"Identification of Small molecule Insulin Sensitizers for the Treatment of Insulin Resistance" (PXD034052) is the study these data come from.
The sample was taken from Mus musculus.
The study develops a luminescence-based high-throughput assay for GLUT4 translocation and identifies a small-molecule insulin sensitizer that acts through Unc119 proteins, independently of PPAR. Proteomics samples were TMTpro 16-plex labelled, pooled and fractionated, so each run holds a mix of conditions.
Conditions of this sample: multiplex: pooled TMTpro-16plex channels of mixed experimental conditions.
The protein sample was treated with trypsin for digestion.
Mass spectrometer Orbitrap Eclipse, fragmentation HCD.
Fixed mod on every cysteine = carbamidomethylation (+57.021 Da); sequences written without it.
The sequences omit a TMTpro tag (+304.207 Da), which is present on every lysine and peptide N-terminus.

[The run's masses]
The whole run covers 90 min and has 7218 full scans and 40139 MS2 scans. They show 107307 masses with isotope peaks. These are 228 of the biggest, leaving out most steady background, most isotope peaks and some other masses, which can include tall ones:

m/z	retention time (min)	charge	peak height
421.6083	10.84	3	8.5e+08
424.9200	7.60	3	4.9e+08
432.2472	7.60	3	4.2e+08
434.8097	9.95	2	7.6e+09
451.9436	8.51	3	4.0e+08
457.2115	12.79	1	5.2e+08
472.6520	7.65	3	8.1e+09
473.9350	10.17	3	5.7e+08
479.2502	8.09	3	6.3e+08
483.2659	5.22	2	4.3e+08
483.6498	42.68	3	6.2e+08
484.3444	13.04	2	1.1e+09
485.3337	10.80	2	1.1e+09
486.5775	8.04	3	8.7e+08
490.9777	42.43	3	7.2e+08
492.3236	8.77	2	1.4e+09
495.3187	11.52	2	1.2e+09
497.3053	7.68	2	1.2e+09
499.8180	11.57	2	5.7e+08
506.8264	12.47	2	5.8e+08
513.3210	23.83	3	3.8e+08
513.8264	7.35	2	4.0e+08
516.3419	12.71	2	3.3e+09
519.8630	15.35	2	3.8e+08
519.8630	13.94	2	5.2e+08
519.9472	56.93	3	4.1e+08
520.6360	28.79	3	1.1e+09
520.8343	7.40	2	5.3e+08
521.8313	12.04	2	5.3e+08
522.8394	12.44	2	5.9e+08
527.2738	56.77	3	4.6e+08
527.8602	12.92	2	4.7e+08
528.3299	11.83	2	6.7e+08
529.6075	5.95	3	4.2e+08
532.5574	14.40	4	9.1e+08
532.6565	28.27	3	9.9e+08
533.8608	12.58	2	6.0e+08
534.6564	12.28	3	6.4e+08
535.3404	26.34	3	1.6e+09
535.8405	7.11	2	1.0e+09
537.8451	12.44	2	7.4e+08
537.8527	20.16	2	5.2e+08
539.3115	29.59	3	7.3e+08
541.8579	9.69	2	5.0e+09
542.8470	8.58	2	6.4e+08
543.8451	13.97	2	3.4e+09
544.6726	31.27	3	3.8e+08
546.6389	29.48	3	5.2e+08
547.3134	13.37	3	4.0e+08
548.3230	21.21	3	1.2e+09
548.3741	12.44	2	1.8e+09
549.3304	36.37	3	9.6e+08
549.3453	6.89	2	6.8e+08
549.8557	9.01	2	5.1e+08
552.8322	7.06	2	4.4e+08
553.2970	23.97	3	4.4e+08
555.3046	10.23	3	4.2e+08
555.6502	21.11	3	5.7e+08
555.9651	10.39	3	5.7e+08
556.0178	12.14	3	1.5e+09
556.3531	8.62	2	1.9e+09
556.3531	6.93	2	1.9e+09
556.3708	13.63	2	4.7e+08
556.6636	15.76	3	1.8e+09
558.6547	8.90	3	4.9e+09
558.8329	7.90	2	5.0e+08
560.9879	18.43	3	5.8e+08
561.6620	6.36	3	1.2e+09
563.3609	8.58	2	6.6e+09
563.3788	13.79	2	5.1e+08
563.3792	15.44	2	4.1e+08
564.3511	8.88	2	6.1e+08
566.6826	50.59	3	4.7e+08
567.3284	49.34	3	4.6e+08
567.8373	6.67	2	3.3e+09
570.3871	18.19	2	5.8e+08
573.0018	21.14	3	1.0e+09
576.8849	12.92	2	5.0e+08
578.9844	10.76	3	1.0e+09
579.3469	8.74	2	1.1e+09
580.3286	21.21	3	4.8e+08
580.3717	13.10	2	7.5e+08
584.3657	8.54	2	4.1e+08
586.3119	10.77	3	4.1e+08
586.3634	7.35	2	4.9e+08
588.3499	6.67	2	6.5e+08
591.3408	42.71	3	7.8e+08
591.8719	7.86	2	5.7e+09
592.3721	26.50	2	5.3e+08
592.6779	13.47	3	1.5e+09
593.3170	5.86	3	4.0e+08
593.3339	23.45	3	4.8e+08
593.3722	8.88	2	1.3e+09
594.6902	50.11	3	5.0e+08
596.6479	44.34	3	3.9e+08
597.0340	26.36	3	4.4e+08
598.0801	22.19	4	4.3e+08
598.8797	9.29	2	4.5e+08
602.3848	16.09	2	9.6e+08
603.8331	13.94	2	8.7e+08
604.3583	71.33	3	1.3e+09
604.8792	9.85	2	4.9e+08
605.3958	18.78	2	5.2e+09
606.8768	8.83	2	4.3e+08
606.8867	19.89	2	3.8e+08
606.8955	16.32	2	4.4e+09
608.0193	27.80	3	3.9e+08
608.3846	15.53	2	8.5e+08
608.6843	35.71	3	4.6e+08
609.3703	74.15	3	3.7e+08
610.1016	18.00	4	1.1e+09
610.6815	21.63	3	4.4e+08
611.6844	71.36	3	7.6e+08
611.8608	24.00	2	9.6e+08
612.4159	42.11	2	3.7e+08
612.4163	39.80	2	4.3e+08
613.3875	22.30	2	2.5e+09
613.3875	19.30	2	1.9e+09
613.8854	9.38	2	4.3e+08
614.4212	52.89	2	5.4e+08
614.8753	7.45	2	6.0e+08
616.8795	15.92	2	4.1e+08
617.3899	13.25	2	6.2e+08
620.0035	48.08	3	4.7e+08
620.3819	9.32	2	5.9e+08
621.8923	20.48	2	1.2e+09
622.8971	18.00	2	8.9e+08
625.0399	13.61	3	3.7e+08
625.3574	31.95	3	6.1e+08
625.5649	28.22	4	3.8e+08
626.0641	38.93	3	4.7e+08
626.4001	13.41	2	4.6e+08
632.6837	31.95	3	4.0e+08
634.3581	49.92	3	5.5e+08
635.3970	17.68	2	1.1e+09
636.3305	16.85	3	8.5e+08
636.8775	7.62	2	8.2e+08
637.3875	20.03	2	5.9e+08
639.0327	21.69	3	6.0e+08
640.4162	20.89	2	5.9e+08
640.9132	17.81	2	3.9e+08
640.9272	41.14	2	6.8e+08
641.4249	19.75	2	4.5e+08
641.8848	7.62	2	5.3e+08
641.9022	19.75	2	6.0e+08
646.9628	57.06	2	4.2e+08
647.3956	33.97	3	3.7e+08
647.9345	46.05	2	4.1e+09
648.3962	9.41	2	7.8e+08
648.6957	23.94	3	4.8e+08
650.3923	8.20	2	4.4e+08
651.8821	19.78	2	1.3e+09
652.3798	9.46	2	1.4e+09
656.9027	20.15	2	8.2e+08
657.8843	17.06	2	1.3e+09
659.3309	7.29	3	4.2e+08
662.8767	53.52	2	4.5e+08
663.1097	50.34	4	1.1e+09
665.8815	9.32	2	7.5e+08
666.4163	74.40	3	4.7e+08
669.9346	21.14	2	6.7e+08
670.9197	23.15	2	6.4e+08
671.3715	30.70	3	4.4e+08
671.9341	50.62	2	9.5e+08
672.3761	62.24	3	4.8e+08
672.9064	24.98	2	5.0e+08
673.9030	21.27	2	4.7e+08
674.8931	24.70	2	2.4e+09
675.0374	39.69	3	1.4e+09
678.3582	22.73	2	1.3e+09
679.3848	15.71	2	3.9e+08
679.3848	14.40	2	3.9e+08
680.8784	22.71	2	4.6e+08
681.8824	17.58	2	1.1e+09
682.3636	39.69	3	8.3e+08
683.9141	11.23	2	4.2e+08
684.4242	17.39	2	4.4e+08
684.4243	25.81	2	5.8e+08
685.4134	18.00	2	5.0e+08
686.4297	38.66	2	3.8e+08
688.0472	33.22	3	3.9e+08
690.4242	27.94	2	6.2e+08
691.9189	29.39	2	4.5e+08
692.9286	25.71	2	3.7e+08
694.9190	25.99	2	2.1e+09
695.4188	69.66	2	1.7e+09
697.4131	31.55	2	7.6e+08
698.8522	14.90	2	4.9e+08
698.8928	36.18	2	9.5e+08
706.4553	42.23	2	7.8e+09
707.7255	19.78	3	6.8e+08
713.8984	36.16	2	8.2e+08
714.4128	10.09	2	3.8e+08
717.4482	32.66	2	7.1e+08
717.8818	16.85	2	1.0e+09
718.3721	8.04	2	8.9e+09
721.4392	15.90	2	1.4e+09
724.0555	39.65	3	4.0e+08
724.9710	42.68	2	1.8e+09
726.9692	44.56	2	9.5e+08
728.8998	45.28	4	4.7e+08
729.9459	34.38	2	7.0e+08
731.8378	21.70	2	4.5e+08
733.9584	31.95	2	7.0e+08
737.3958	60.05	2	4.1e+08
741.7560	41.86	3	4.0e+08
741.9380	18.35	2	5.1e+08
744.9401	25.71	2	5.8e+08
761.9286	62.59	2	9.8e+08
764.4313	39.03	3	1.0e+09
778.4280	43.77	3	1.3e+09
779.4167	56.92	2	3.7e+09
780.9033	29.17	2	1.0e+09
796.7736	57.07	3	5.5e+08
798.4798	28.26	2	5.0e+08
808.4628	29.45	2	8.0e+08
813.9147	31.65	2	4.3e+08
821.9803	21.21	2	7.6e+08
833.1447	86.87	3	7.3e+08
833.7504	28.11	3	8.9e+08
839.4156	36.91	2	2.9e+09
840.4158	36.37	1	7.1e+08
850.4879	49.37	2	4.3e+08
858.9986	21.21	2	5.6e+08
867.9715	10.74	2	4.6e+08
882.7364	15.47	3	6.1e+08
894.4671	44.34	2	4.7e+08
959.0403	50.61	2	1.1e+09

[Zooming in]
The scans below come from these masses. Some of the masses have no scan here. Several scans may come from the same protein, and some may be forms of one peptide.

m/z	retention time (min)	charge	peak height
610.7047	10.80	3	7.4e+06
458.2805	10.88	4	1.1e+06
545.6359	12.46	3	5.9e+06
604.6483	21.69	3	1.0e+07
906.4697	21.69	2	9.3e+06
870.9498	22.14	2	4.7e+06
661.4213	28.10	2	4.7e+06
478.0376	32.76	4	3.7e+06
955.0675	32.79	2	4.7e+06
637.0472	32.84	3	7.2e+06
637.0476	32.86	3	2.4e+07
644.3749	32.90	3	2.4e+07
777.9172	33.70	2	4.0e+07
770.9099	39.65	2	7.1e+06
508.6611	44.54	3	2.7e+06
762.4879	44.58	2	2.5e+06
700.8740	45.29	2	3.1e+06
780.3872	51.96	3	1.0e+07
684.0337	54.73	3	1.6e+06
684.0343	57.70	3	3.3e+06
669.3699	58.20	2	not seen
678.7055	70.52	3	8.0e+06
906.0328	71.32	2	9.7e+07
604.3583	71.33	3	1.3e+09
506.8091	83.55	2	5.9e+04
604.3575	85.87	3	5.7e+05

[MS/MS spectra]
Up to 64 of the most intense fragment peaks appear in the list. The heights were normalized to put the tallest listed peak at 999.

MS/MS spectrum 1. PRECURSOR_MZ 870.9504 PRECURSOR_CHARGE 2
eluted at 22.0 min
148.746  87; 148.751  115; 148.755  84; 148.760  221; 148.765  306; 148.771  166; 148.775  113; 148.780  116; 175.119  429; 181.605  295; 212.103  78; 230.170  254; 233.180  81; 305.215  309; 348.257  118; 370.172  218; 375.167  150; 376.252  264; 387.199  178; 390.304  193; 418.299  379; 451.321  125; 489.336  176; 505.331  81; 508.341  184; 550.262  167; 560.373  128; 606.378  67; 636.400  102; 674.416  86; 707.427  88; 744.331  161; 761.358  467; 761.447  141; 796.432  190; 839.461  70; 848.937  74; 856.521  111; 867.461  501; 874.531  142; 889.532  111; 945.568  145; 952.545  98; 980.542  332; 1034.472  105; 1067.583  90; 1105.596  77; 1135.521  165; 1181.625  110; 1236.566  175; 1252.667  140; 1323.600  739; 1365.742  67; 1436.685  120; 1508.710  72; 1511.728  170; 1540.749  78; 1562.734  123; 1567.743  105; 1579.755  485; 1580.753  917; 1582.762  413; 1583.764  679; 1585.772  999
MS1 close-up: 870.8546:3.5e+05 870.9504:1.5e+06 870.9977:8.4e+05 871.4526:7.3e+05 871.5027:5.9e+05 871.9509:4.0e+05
Identified fragments: 175.12 = y1 | 305.22 = intact tag | 370.17 = y3-NH3 | 375.17 = internal PNY | 387.20 = y3 | 390.30 = a1 | 418.30 = b1 | 505.33 = b2 | 550.26 = y4 | 606.38 = b3 | 707.43 = b4 | 744.33 = y6-NH3 | 761.36 = y6 | 839.46 = a5 | 867.46 = b5 | 952.55 = a6 | 980.54 = b6 | 1034.47 = y8 | 1135.52 = y9 | 1236.57 = y10 | 1323.60 = y11
Sequence: ISTTCIPNYPDR
Confidence: firm

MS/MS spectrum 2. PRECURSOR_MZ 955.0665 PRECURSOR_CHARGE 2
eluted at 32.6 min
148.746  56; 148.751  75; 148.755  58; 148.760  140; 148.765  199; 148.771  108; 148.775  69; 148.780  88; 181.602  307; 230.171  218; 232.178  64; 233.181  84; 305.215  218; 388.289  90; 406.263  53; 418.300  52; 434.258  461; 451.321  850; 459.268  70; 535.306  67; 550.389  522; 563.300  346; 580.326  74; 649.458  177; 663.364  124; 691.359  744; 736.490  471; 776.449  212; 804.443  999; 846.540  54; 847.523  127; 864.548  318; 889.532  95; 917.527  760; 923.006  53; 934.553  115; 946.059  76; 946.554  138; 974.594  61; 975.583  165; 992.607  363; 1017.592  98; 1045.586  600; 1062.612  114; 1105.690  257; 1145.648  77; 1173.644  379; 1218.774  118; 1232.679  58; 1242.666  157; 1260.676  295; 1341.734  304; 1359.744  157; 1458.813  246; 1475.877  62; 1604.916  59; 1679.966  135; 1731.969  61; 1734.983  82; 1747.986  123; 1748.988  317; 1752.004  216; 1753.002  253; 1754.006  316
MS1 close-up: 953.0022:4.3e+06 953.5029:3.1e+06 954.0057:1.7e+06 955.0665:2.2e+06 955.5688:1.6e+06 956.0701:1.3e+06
Identified fragments: 305.22 = intact tag | 406.26 = a1 | 434.26 = b1 | 451.32 = y1 | 535.31 = a2 | 550.39 = y2 | 563.30 = b2 | 649.46 = y3 | 663.36 = a3 | 691.36 = b3 | 736.49 = y4 | 776.45 = a4 | 804.44 = b4 | 846.54 = y5-H2O | 847.52 = y5-NH3 | 864.55 = y5 | 889.53 = a5 | 917.53 = b5 | 946.06 = precursor-H2O++ | 946.55 = precursor-NH3++ | 974.59 = y6-H2O | 975.58 = y6-NH3 | 992.61 = y6 | 1017.59 = a6 | 1045.59 = b6 | 1105.69 = y7 | 1145.65 = a7 | 1173.64 = b7 | 1218.77 = y8 | 1232.68 = a8 | 1242.67 = b8-H2O | 1260.68 = b8 | 1341.73 = b9-H2O | 1359.74 = b9 | 1458.81 = b10 | 1475.88 = y10
Sequence: EEQLLQQSVVK
Confidence: firm

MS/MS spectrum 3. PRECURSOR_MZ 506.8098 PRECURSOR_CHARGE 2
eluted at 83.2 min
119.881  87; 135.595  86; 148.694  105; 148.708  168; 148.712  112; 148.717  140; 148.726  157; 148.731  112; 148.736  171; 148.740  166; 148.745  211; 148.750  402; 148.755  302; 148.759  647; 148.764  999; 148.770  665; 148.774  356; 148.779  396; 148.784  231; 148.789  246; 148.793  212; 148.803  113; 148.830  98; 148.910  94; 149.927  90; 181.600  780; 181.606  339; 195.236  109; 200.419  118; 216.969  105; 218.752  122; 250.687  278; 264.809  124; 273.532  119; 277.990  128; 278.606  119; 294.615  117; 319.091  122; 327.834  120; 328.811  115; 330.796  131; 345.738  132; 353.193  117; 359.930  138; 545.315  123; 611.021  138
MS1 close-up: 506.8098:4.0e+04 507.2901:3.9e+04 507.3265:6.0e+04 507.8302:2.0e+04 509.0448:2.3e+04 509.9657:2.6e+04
Identified fragments: none
Sequence: no confident match

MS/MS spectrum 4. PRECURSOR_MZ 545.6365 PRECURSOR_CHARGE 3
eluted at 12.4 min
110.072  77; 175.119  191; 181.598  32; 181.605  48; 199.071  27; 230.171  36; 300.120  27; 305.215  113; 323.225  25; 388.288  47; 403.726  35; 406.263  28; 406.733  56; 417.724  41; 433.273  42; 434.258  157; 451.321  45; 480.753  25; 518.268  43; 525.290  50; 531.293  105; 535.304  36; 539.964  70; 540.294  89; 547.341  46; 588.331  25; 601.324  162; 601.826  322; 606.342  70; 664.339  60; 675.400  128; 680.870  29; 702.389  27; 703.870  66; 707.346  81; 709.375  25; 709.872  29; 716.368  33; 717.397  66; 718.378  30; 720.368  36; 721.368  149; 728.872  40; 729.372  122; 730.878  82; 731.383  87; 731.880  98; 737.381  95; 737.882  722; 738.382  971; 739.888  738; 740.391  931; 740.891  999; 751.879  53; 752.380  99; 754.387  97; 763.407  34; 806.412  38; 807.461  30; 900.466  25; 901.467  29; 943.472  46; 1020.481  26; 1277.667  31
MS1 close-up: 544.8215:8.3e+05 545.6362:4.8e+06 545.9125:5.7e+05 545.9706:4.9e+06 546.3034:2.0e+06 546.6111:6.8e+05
Identified fragments: none
Sequence: no peptide assigned

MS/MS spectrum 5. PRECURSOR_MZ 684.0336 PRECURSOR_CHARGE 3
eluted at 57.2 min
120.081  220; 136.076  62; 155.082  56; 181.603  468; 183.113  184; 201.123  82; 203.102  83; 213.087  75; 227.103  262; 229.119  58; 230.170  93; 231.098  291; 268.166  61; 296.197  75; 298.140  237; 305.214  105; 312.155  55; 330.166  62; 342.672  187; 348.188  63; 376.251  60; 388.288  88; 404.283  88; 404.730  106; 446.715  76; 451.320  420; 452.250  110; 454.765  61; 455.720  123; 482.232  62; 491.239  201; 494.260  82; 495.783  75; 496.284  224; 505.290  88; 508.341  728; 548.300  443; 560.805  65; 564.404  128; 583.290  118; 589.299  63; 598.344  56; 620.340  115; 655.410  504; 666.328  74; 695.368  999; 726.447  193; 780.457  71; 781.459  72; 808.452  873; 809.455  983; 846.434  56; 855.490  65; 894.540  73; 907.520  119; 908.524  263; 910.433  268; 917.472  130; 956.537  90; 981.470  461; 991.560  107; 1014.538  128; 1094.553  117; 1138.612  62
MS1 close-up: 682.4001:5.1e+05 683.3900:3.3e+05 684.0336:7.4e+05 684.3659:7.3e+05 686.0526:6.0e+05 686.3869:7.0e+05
Identified fragments: 120.08 = immonium F | 298.14 = internal PEA | 305.21 = intact tag | 451.32 = y1 | 452.25 = b1 | 508.34 = y2 | 583.29 = b2 | 620.34 = b3-CH4SO | 655.41 = y3 | 666.33 = b3-H2O | 726.45 = y4 | 846.43 = b5-CH4SO | 855.49 = y5 | 910.43 = b5 | 917.47 = b6-CH4SO | 956.54 = y6 | 981.47 = b6 | 1094.55 = b7
Sequence: M(ox)MTPEALTEAFGK
Confidence: good
Also possible: MM(ox)TPEALTEAFGK (speculative)

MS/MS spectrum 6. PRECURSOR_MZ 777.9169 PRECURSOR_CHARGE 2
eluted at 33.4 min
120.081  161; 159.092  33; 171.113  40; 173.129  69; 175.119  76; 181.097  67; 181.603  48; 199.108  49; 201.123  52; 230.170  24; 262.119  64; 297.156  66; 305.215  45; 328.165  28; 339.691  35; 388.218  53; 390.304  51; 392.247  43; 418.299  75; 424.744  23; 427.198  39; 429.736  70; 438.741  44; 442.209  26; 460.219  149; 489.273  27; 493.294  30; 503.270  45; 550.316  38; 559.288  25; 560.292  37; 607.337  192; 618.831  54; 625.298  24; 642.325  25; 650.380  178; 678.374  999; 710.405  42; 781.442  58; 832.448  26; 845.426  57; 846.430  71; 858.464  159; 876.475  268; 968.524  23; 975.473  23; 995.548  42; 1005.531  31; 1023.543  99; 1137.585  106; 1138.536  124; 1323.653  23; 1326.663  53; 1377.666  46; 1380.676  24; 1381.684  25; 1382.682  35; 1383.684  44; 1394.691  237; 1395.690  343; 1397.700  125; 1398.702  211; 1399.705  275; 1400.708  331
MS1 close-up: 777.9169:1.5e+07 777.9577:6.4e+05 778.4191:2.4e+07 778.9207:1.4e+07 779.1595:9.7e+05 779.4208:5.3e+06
Identified fragments: 159.09 = immonium W | 175.12 = y1 | 305.22 = intact tag | 390.30 = a1 | 418.30 = b1 | 710.41 = b3 | 781.44 = b4 | 845.43 = y7
Sequence: IYEAWQGVER
Confidence: tentative

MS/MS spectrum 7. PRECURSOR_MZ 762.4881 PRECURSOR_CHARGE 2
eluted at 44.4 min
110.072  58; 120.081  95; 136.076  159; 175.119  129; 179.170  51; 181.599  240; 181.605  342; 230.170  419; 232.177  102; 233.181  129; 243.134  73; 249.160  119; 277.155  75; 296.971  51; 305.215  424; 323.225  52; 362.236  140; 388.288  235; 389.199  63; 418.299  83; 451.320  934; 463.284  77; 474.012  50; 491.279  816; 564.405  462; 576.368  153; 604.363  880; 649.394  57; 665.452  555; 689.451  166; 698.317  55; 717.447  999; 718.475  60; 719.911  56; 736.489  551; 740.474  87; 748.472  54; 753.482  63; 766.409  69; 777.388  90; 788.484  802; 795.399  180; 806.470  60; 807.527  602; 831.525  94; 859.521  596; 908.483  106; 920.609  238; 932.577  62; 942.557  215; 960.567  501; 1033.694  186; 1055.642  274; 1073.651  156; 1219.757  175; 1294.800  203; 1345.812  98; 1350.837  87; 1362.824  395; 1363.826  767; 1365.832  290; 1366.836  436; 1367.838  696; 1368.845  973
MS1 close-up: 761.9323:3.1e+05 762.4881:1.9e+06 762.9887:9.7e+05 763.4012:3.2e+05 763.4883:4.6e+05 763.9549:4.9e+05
Identified fragments: 243.13 = internal EL | 305.22 = intact tag | 362.24 = b1 | 451.32 = y1 | 463.28 = a2 | 491.28 = b2 | 564.41 = y2 | 576.37 = a3 | 604.36 = b3 | 665.45 = y3 | 689.45 = a4 | 717.45 = b4 | 718.48 = y4-H2O | 736.49 = y4 | 753.48 = precursor-H2O++ | 788.48 = b5 | 807.53 = y5 | 831.53 = a6 | 859.52 = b6 | 920.61 = y6 | 932.58 = a7 | 942.56 = b7-H2O | 960.57 = b7 | 1033.69 = y7 | 1055.64 = b8-H2O | 1073.65 = b8
Sequence: GELLAATLK
Confidence: firm

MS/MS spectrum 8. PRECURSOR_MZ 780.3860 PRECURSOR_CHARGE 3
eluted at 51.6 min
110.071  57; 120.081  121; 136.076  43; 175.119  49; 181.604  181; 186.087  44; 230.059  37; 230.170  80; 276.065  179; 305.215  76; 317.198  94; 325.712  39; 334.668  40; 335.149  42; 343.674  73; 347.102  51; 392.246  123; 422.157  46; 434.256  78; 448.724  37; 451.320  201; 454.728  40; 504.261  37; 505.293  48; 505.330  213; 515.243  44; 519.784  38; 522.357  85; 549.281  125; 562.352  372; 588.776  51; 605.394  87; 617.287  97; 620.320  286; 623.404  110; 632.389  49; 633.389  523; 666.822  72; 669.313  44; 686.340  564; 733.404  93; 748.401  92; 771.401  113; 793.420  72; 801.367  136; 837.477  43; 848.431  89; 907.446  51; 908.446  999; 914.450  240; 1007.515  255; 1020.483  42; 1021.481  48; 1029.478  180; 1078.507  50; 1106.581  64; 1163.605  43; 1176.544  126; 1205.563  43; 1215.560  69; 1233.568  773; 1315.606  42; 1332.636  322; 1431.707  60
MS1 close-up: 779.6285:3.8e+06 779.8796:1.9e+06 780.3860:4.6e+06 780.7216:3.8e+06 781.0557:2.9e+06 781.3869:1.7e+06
Identified fragments: 110.07 = immonium H | 120.08 = immonium F | 175.12 = y1 | 276.07 = internal CD | 305.22 = intact tag | 334.67 = y5-H2O++ | 335.15 = y2 | 343.67 = y5++ | 347.10 = internal ACD | 392.25 = b1 | 448.72 = y7-H2O++ | 505.33 = b2 | 515.24 = y8++ | 549.28 = y4 | 562.35 = b3 | 588.78 = y9++ | 605.39 = a4 | 617.29 = y10++ | 633.39 = b4 | 666.82 = y11++ | 669.31 = y5-NH3 | 686.34 = y5 | 793.42 = b5 | 801.37 = y6 | 908.45 = b6 | 914.45 = y7 | 1007.52 = b7 | 1029.48 = y8 | 1106.58 = b8 | 1163.61 = b9 | 1176.54 = y9 | 1215.56 = y10-H2O | 1233.57 = y10 | 1315.61 = y11-NH3 | 1332.64 = y11 | 1431.71 = y12
Sequence: SLGACDVVGFDLDHTLCR
Confidence: firm

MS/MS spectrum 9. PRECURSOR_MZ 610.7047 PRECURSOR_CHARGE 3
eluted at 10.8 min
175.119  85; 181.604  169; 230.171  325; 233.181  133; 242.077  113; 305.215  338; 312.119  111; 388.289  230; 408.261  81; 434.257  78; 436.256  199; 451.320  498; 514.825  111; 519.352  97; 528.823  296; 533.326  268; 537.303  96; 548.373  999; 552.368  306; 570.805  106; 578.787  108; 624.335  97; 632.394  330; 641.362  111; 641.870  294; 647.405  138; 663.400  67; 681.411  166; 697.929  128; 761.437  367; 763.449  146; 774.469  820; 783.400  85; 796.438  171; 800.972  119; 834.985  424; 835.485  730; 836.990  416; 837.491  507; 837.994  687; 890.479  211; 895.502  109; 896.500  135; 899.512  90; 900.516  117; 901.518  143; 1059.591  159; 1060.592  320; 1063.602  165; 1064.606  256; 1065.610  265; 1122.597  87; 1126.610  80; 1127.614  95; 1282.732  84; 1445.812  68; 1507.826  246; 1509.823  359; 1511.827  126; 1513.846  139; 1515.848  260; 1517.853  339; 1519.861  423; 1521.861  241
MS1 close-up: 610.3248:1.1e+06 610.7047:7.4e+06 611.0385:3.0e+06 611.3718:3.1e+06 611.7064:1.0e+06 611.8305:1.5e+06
Identified fragments: 305.22 = intact tag | 408.26 = a1 | 436.26 = b1 | 451.32 = y1 | 528.82 = b4++ | 537.30 = b2 | 548.37 = y2 | 624.34 = b3 | 641.87 = b6++ | 647.41 = y6++ | 697.93 = y7++ | 774.47 = y4 | 1282.73 = b6
Sequence: MTSKPEPK
Confidence: good

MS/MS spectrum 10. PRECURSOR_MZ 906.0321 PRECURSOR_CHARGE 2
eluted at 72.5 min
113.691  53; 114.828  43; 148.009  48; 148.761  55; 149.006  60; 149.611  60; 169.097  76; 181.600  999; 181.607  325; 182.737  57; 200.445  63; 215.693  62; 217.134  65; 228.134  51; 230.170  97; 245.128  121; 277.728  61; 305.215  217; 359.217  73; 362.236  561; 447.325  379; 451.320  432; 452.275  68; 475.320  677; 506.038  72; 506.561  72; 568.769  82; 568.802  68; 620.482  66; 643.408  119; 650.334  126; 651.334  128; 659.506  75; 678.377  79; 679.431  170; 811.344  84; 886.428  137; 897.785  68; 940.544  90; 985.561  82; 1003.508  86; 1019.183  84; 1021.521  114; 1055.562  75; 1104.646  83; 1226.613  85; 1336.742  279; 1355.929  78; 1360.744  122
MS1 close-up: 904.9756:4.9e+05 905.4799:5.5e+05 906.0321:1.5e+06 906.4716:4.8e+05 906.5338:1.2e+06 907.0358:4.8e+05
Identified fragments: 169.10 = internal PA | 305.22 = intact tag | 362.24 = b1 | 447.33 = a2 | 451.32 = y1 | 475.32 = b2 | 643.41 = b4 | 679.43 = y3 | 940.54 = y5 | 985.56 = b7 | 1055.56 = y6 | 1336.74 = y9 | 1360.74 = b10
Sequence: GIPALDNFLDK
Confidence: firm

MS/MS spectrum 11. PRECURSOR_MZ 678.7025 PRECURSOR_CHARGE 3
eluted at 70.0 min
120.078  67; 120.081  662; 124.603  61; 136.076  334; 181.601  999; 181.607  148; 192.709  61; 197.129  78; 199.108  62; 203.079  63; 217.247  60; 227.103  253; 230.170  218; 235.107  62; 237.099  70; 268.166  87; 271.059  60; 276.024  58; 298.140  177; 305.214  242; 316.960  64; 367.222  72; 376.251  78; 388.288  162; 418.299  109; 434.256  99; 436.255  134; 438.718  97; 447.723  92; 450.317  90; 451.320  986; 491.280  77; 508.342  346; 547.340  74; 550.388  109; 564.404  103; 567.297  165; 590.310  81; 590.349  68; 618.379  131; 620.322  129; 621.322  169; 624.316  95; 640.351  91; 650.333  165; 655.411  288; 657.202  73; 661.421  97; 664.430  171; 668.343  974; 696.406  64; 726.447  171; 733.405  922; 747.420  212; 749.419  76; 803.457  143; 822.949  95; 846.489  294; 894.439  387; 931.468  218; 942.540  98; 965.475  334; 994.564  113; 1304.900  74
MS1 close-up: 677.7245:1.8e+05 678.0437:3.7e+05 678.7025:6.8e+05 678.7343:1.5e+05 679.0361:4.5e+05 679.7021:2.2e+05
Against scan 5, this peptide measures about 15.99 Da lighter. The peaks in common include scan 5's y1, y2, y3 and y4. Moved by the same mass: that scan's b1 to 436.26, b2 to 567.30, b5 to 894.44, b6 to 965.48.
Identified fragments: 120.08 = immonium F | 298.14 = internal PEA | 305.21 = intact tag | 436.26 = b1 | 451.32 = y1 | 508.34 = y2 | 567.30 = b2 | 640.35 = a3 | 650.33 = b3-H2O | 655.41 = y3 | 668.34 = b3 | 726.45 = y4 | 894.44 = b5 | 965.48 = b6
Sequence: MMTPEALTEAFGK
Confidence: firm

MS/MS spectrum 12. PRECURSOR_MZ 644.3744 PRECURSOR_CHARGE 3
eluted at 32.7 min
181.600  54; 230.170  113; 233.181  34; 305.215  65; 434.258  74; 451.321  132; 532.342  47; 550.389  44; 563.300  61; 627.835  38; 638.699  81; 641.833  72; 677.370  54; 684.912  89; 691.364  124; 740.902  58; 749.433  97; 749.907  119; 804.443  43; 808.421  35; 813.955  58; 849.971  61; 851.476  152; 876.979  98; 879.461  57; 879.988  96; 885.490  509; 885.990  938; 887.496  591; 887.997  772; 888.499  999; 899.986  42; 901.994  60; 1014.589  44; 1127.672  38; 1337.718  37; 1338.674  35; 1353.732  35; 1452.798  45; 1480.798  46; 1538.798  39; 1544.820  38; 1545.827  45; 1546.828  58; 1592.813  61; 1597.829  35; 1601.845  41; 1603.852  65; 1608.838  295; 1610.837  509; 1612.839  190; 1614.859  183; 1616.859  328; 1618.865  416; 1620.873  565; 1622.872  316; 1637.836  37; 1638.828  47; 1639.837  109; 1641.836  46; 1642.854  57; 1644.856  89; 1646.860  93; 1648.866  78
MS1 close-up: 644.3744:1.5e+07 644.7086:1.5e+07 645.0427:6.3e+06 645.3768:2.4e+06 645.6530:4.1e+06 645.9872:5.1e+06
Identified fragments: none
Sequence: unidentified

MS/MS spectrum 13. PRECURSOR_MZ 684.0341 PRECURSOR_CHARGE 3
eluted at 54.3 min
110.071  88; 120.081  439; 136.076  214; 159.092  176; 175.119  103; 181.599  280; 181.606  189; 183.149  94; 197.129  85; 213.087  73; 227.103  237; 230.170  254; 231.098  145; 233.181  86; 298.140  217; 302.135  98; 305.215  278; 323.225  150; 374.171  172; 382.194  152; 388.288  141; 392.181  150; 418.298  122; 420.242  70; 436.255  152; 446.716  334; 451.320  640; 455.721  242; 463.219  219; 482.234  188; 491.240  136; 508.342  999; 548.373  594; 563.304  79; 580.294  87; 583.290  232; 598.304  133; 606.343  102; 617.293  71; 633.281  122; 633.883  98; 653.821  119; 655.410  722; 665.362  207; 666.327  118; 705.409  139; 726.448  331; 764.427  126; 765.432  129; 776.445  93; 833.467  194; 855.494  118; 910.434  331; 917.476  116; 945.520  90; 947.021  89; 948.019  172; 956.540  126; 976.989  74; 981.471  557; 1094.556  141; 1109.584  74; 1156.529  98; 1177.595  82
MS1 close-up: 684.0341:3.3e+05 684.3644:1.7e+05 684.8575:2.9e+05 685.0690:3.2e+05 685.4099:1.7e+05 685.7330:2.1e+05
Same precursor as scan 5, but 3 min earlier. A modification may sit on another residue here, which would move the fragments between the two sites. The peaks in common include scan 5's b6, b7, y1, y2, y3, y4, y5 and y6.
Identified fragments: 120.08 = immonium F | 298.14 = internal PEA | 302.14 = internal TEA | 305.22 = intact tag | 436.26 = b1 | 451.32 = y1 | 508.34 = y2 | 583.29 = b2 | 655.41 = y3 | 666.33 = b3-H2O | 726.45 = y4 | 855.49 = y5 | 910.43 = b5 | 917.48 = b6-CH4SO | 956.54 = y6 | 981.47 = b6 | 1094.56 = b7 | 1177.60 = b8-H2O
Sequence: MM(ox)TPEALTEAFGK
Confidence: good

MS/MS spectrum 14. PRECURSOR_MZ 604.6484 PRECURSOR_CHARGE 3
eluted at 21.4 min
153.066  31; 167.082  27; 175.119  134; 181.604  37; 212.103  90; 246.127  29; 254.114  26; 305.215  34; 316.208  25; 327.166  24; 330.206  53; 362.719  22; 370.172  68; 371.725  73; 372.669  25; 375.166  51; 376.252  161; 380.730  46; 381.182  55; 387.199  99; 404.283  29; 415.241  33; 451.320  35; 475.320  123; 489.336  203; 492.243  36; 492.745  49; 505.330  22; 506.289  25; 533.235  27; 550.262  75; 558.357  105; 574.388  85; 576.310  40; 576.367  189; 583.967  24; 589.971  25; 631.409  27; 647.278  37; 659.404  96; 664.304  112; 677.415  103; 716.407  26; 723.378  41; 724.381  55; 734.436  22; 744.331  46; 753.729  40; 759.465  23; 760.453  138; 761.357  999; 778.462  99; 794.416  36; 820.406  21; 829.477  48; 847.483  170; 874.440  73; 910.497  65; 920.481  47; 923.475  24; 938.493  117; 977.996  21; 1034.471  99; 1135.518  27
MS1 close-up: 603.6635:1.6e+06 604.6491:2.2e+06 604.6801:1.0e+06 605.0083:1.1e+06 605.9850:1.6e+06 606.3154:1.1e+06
Compared with scan 1, the neutral mass is about 71.04 Da heavier. Shared peaks include scan 1's y1, y3, y4, y6, y8 and y9. Moved by the same mass: scan 1's b1 to 489.34 (b2 here), b2 to 576.37 (b3 here), b3 to 677.42 (b4 here), b4 to 778.46 (b5 here), b5 to 938.49 (b6 here).
Identified fragments: 175.12 = y1 | 212.10 = internal PN | 305.22 = intact tag | 370.17 = y3-NH3 | 372.67 = y6-NH3++ | 375.17 = internal TCI | 376.25 = b1 | 381.18 = y6++ | 387.20 = y3 | 489.34 = b2 | 533.24 = y4-NH3 | 550.26 = y4 | 558.36 = b3-H2O | 576.37 = b3 | 647.28 = y5-NH3 | 659.40 = b4-H2O | 664.30 = y5 | 677.42 = b4 | 744.33 = y6-NH3 | 760.45 = b5-H2O | 761.36 = y6 | 778.46 = b5 | 874.44 = y7 | 910.50 = a6 | 920.48 = b6-H2O | 938.49 = b6 | 1034.47 = y8 | 1135.52 = y9
Sequence: AISTTCIPNYPDR
Confidence: firm
Looks chimeric with: VAVGQEQAFSVNTR [z=3] - 475.32 = b2 | 574.39 = b3 | 576.31 = y5 | 631.41 = b4 | 723.38 = y6 | 759.47 = b5 | 794.42 = y7

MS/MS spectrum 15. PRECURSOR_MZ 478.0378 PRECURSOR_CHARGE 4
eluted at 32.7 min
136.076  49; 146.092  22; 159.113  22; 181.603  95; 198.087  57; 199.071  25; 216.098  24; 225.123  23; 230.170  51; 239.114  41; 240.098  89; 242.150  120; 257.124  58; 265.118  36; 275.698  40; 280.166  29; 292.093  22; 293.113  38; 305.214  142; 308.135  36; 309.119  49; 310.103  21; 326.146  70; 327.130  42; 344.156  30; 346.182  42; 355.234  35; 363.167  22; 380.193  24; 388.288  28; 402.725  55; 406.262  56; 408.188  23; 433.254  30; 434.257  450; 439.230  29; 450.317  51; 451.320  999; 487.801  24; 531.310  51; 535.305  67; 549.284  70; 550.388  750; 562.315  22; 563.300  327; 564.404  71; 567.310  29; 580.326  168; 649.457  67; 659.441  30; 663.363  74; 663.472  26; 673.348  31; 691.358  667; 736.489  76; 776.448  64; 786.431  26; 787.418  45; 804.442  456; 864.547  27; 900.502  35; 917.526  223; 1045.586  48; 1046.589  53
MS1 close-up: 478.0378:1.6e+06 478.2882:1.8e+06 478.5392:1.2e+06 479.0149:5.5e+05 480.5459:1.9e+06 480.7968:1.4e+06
The same neutral mass as scan 2, at another charge and at about the same time. Shared peaks include that scan's b4, b5, b6, y1, y2, y3, y4 and y5.
Identified fragments: 198.09 = internal QS-H2O | 216.10 = internal QS | 242.15 = internal QL | 257.12 = internal QQ | 275.70 = y2++ | 305.21 = intact tag | 326.15 = internal QQS-H2O | 344.16 = internal QQS | 355.23 = internal QLL | 406.26 = a1 | 434.26 = b1 | 451.32 = y1 | 487.80 = y6-H2O++ | 535.31 = a2 | 550.39 = y2 | 563.30 = b2 | 649.46 = y3 | 663.36 = a3 | 673.35 = b3-H2O | 691.36 = b3 | 736.49 = y4 | 776.45 = a4 | 786.43 = b4-H2O | 787.42 = b4-NH3 | 804.44 = b4 | 864.55 = y5 | 900.50 = b5-NH3 | 917.53 = b5 | 1045.59 = b6 | 1046.59 = b6 isotope
Sequence: EEQLLQQSVVK
Confidence: firm

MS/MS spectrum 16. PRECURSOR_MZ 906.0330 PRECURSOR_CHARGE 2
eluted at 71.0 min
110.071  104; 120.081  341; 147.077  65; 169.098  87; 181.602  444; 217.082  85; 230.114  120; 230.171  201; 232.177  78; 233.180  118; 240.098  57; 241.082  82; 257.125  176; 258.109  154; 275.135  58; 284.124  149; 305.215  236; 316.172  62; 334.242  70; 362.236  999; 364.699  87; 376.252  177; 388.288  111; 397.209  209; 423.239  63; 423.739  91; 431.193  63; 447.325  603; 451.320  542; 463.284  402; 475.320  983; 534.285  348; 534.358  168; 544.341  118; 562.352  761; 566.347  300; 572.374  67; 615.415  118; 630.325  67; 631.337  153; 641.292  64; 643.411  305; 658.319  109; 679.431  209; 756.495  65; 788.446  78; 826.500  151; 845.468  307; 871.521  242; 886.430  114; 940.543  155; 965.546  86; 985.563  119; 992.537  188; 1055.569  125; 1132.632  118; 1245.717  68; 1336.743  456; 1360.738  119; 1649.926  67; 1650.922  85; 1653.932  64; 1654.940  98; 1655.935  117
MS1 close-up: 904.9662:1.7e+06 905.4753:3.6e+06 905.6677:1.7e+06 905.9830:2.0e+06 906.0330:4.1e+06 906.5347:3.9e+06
The same precursor as scan 10, but 2 min earlier. Shared peaks include scan 10's b4, b7, b10, y1, y3, y5, y6 and y9.
Identified fragments: 120.08 = immonium F | 169.10 = internal PA | 305.22 = intact tag | 334.24 = a1 | 362.24 = b1 | 397.21 = internal PALD | 447.33 = a2 | 451.32 = y1 | 475.32 = b2 | 566.35 = y2 | 572.37 = b3 | 615.42 = a4 | 643.41 = b4 | 658.32 = internal PALDNF | 679.43 = y3 | 756.50 = b5 | 826.50 = y4 | 871.52 = b6 | 940.54 = y5 | 985.56 = b7 | 1055.57 = y6 | 1132.63 = b8 | 1245.72 = b9 | 1336.74 = y9 | 1360.74 = b10
Sequence: GIPALDNFLDK
Confidence: firm

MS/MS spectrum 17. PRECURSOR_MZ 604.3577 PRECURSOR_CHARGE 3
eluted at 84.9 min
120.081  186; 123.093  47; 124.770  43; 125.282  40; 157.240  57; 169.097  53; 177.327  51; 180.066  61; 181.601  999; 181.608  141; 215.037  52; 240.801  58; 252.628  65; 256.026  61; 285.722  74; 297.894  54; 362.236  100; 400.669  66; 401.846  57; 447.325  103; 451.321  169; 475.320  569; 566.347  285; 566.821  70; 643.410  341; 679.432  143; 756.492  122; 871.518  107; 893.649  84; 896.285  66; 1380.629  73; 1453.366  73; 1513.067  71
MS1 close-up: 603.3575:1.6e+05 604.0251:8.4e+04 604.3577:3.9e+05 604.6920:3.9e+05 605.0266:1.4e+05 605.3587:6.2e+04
Same neutral mass as scan 16, in a different charge state, but 14 min later. Shared peaks include that scan's b1, b2, b4, b5, b6, y1, y2 and y3.
Identified fragments: 120.08 = immonium F | 169.10 = internal PA | 362.24 = b1 | 447.33 = a2 | 451.32 = y1 | 475.32 = b2 | 566.35 = y2 | 643.41 = b4 | 679.43 = y3 | 756.49 = b5 | 871.52 = b6
Sequence: GIPALDNFLDK
Confidence: firm

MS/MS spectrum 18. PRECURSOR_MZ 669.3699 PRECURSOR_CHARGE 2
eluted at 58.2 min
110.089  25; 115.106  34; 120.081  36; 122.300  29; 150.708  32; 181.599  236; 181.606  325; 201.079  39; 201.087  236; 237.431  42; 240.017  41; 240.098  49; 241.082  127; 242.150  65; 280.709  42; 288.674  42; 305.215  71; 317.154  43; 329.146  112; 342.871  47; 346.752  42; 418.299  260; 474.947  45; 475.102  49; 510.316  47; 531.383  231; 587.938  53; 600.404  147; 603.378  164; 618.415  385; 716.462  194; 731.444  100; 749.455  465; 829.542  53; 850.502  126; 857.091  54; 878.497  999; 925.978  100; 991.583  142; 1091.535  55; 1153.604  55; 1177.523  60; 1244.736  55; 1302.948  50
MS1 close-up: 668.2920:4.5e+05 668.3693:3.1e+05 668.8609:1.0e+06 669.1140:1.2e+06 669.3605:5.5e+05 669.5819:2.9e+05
Identified fragments: 201.09 = y2-H2O | 242.15 = internal LQ | 305.22 = intact tag | 329.15 = y3-H2O | 418.30 = b1 | 531.38 = b2 | 600.40 = b3-H2O | 618.42 = b3 | 731.44 = b4-H2O | 749.46 = b4 | 850.50 = a5 | 878.50 = b5 | 991.58 = b6
Sequence: LLSMELQEA
Confidence: firm

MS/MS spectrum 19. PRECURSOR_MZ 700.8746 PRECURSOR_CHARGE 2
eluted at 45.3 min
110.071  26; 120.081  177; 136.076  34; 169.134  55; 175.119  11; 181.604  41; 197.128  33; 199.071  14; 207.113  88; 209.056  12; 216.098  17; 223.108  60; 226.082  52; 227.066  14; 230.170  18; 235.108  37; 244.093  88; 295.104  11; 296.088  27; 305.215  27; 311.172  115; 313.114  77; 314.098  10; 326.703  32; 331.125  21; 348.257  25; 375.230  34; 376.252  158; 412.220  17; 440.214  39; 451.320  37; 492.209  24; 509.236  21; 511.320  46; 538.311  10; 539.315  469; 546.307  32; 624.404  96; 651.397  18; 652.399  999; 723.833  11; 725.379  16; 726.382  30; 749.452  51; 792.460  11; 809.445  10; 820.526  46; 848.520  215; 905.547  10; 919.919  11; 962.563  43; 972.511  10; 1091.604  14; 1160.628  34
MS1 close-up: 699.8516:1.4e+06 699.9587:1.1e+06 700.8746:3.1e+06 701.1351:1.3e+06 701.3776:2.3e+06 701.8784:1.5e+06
Identified fragments: 120.08 = immonium F | 136.08 = immonium Y | 169.13 = internal PV-CO | 197.13 = internal PV | 207.11 = internal SF-CO | 216.10 = internal NE-CO | 223.11 = y2 | 226.08 = internal NE-H2O | 235.11 = internal SF | 244.09 = internal NE | 305.22 = intact tag | 311.17 = internal PVN | 313.11 = internal NES-H2O | 331.13 = internal NES | 348.26 = a1 | 376.25 = b1 | 440.21 = internal PVNE | 511.32 = a2 | 539.32 = b2 | 624.40 = a3 | 652.40 = b3 | 749.45 = b4 | 820.53 = a5 | 848.52 = b5 | 962.56 = b6 | 1091.60 = b7 | 1160.63 = b8-H2O
Sequence: AYLPVNESFG
Confidence: firm

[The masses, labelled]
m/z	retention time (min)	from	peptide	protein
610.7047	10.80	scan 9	MTSKPEPK	Nt5dc1
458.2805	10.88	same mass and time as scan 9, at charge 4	MTSKPEPK	Nt5dc1
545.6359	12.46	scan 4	unlabelled	-
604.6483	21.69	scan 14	AISTTCIPNYPDR	Pdcl3
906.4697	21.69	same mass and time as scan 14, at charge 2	AISTTCIPNYPDR	Pdcl3
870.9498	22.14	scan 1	ISTTCIPNYPDR	Pdcl3
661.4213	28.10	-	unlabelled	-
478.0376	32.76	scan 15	EEQLLQQSVVK	Pdcl3
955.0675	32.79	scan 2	EEQLLQQSVVK	Pdcl3
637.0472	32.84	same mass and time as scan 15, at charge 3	EEQLLQQSVVK	Pdcl3
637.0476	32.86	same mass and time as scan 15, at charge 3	EEQLLQQSVVK	Pdcl3
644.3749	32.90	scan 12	unlabelled	-
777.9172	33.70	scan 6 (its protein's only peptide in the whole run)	IYEAWQGVER (uncertain)	Mcrip1, if the peptide is right (rests on one peptide)
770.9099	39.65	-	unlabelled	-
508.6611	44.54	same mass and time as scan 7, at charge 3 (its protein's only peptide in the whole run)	GELLAATLK	Kptn (rests on one peptide)
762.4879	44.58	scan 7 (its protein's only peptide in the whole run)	GELLAATLK	Kptn (rests on one peptide)
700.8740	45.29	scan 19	AYLPVNESFG	Eef2
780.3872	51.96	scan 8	SLGACDVVGFDLDHTLCR	Nt5dc1
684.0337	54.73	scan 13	MM(ox)TPEALTEAFGK	Nt5dc1
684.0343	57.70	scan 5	M(ox)MTPEALTEAFGK (site uncertain)	Nt5dc1
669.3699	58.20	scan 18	LLSMELQEA	Cnpy4
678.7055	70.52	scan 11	MMTPEALTEAFGK	Nt5dc1
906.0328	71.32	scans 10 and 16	GIPALDNFLDK	Eef2
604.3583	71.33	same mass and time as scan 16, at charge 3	GIPALDNFLDK	Eef2
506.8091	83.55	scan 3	unlabelled	-
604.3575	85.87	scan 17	GIPALDNFLDK	Eef2

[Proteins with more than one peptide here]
- Scans 1, 2, 14 and 15: 3 peptides of Phosducin-like protein 3 (Pdcl3, Q8BVF2). These scans cover residues 37-47 and 150-162 of its 240 residues.
- Scans 5, 8, 9, 11 and 13: 3 peptides of 5'-nucleotidase domain-containing protein 1 (Nt5dc1, Q8C5P5). These scans cover residues 6-23, 93-105 and 310-317 of its 467 residues.
- Scans 10, 16, 17 and 19: 2 peptides of Elongation factor 2 (Eef2, P58252). These scans cover residues 786-795 and 847-857 of its 858 residues.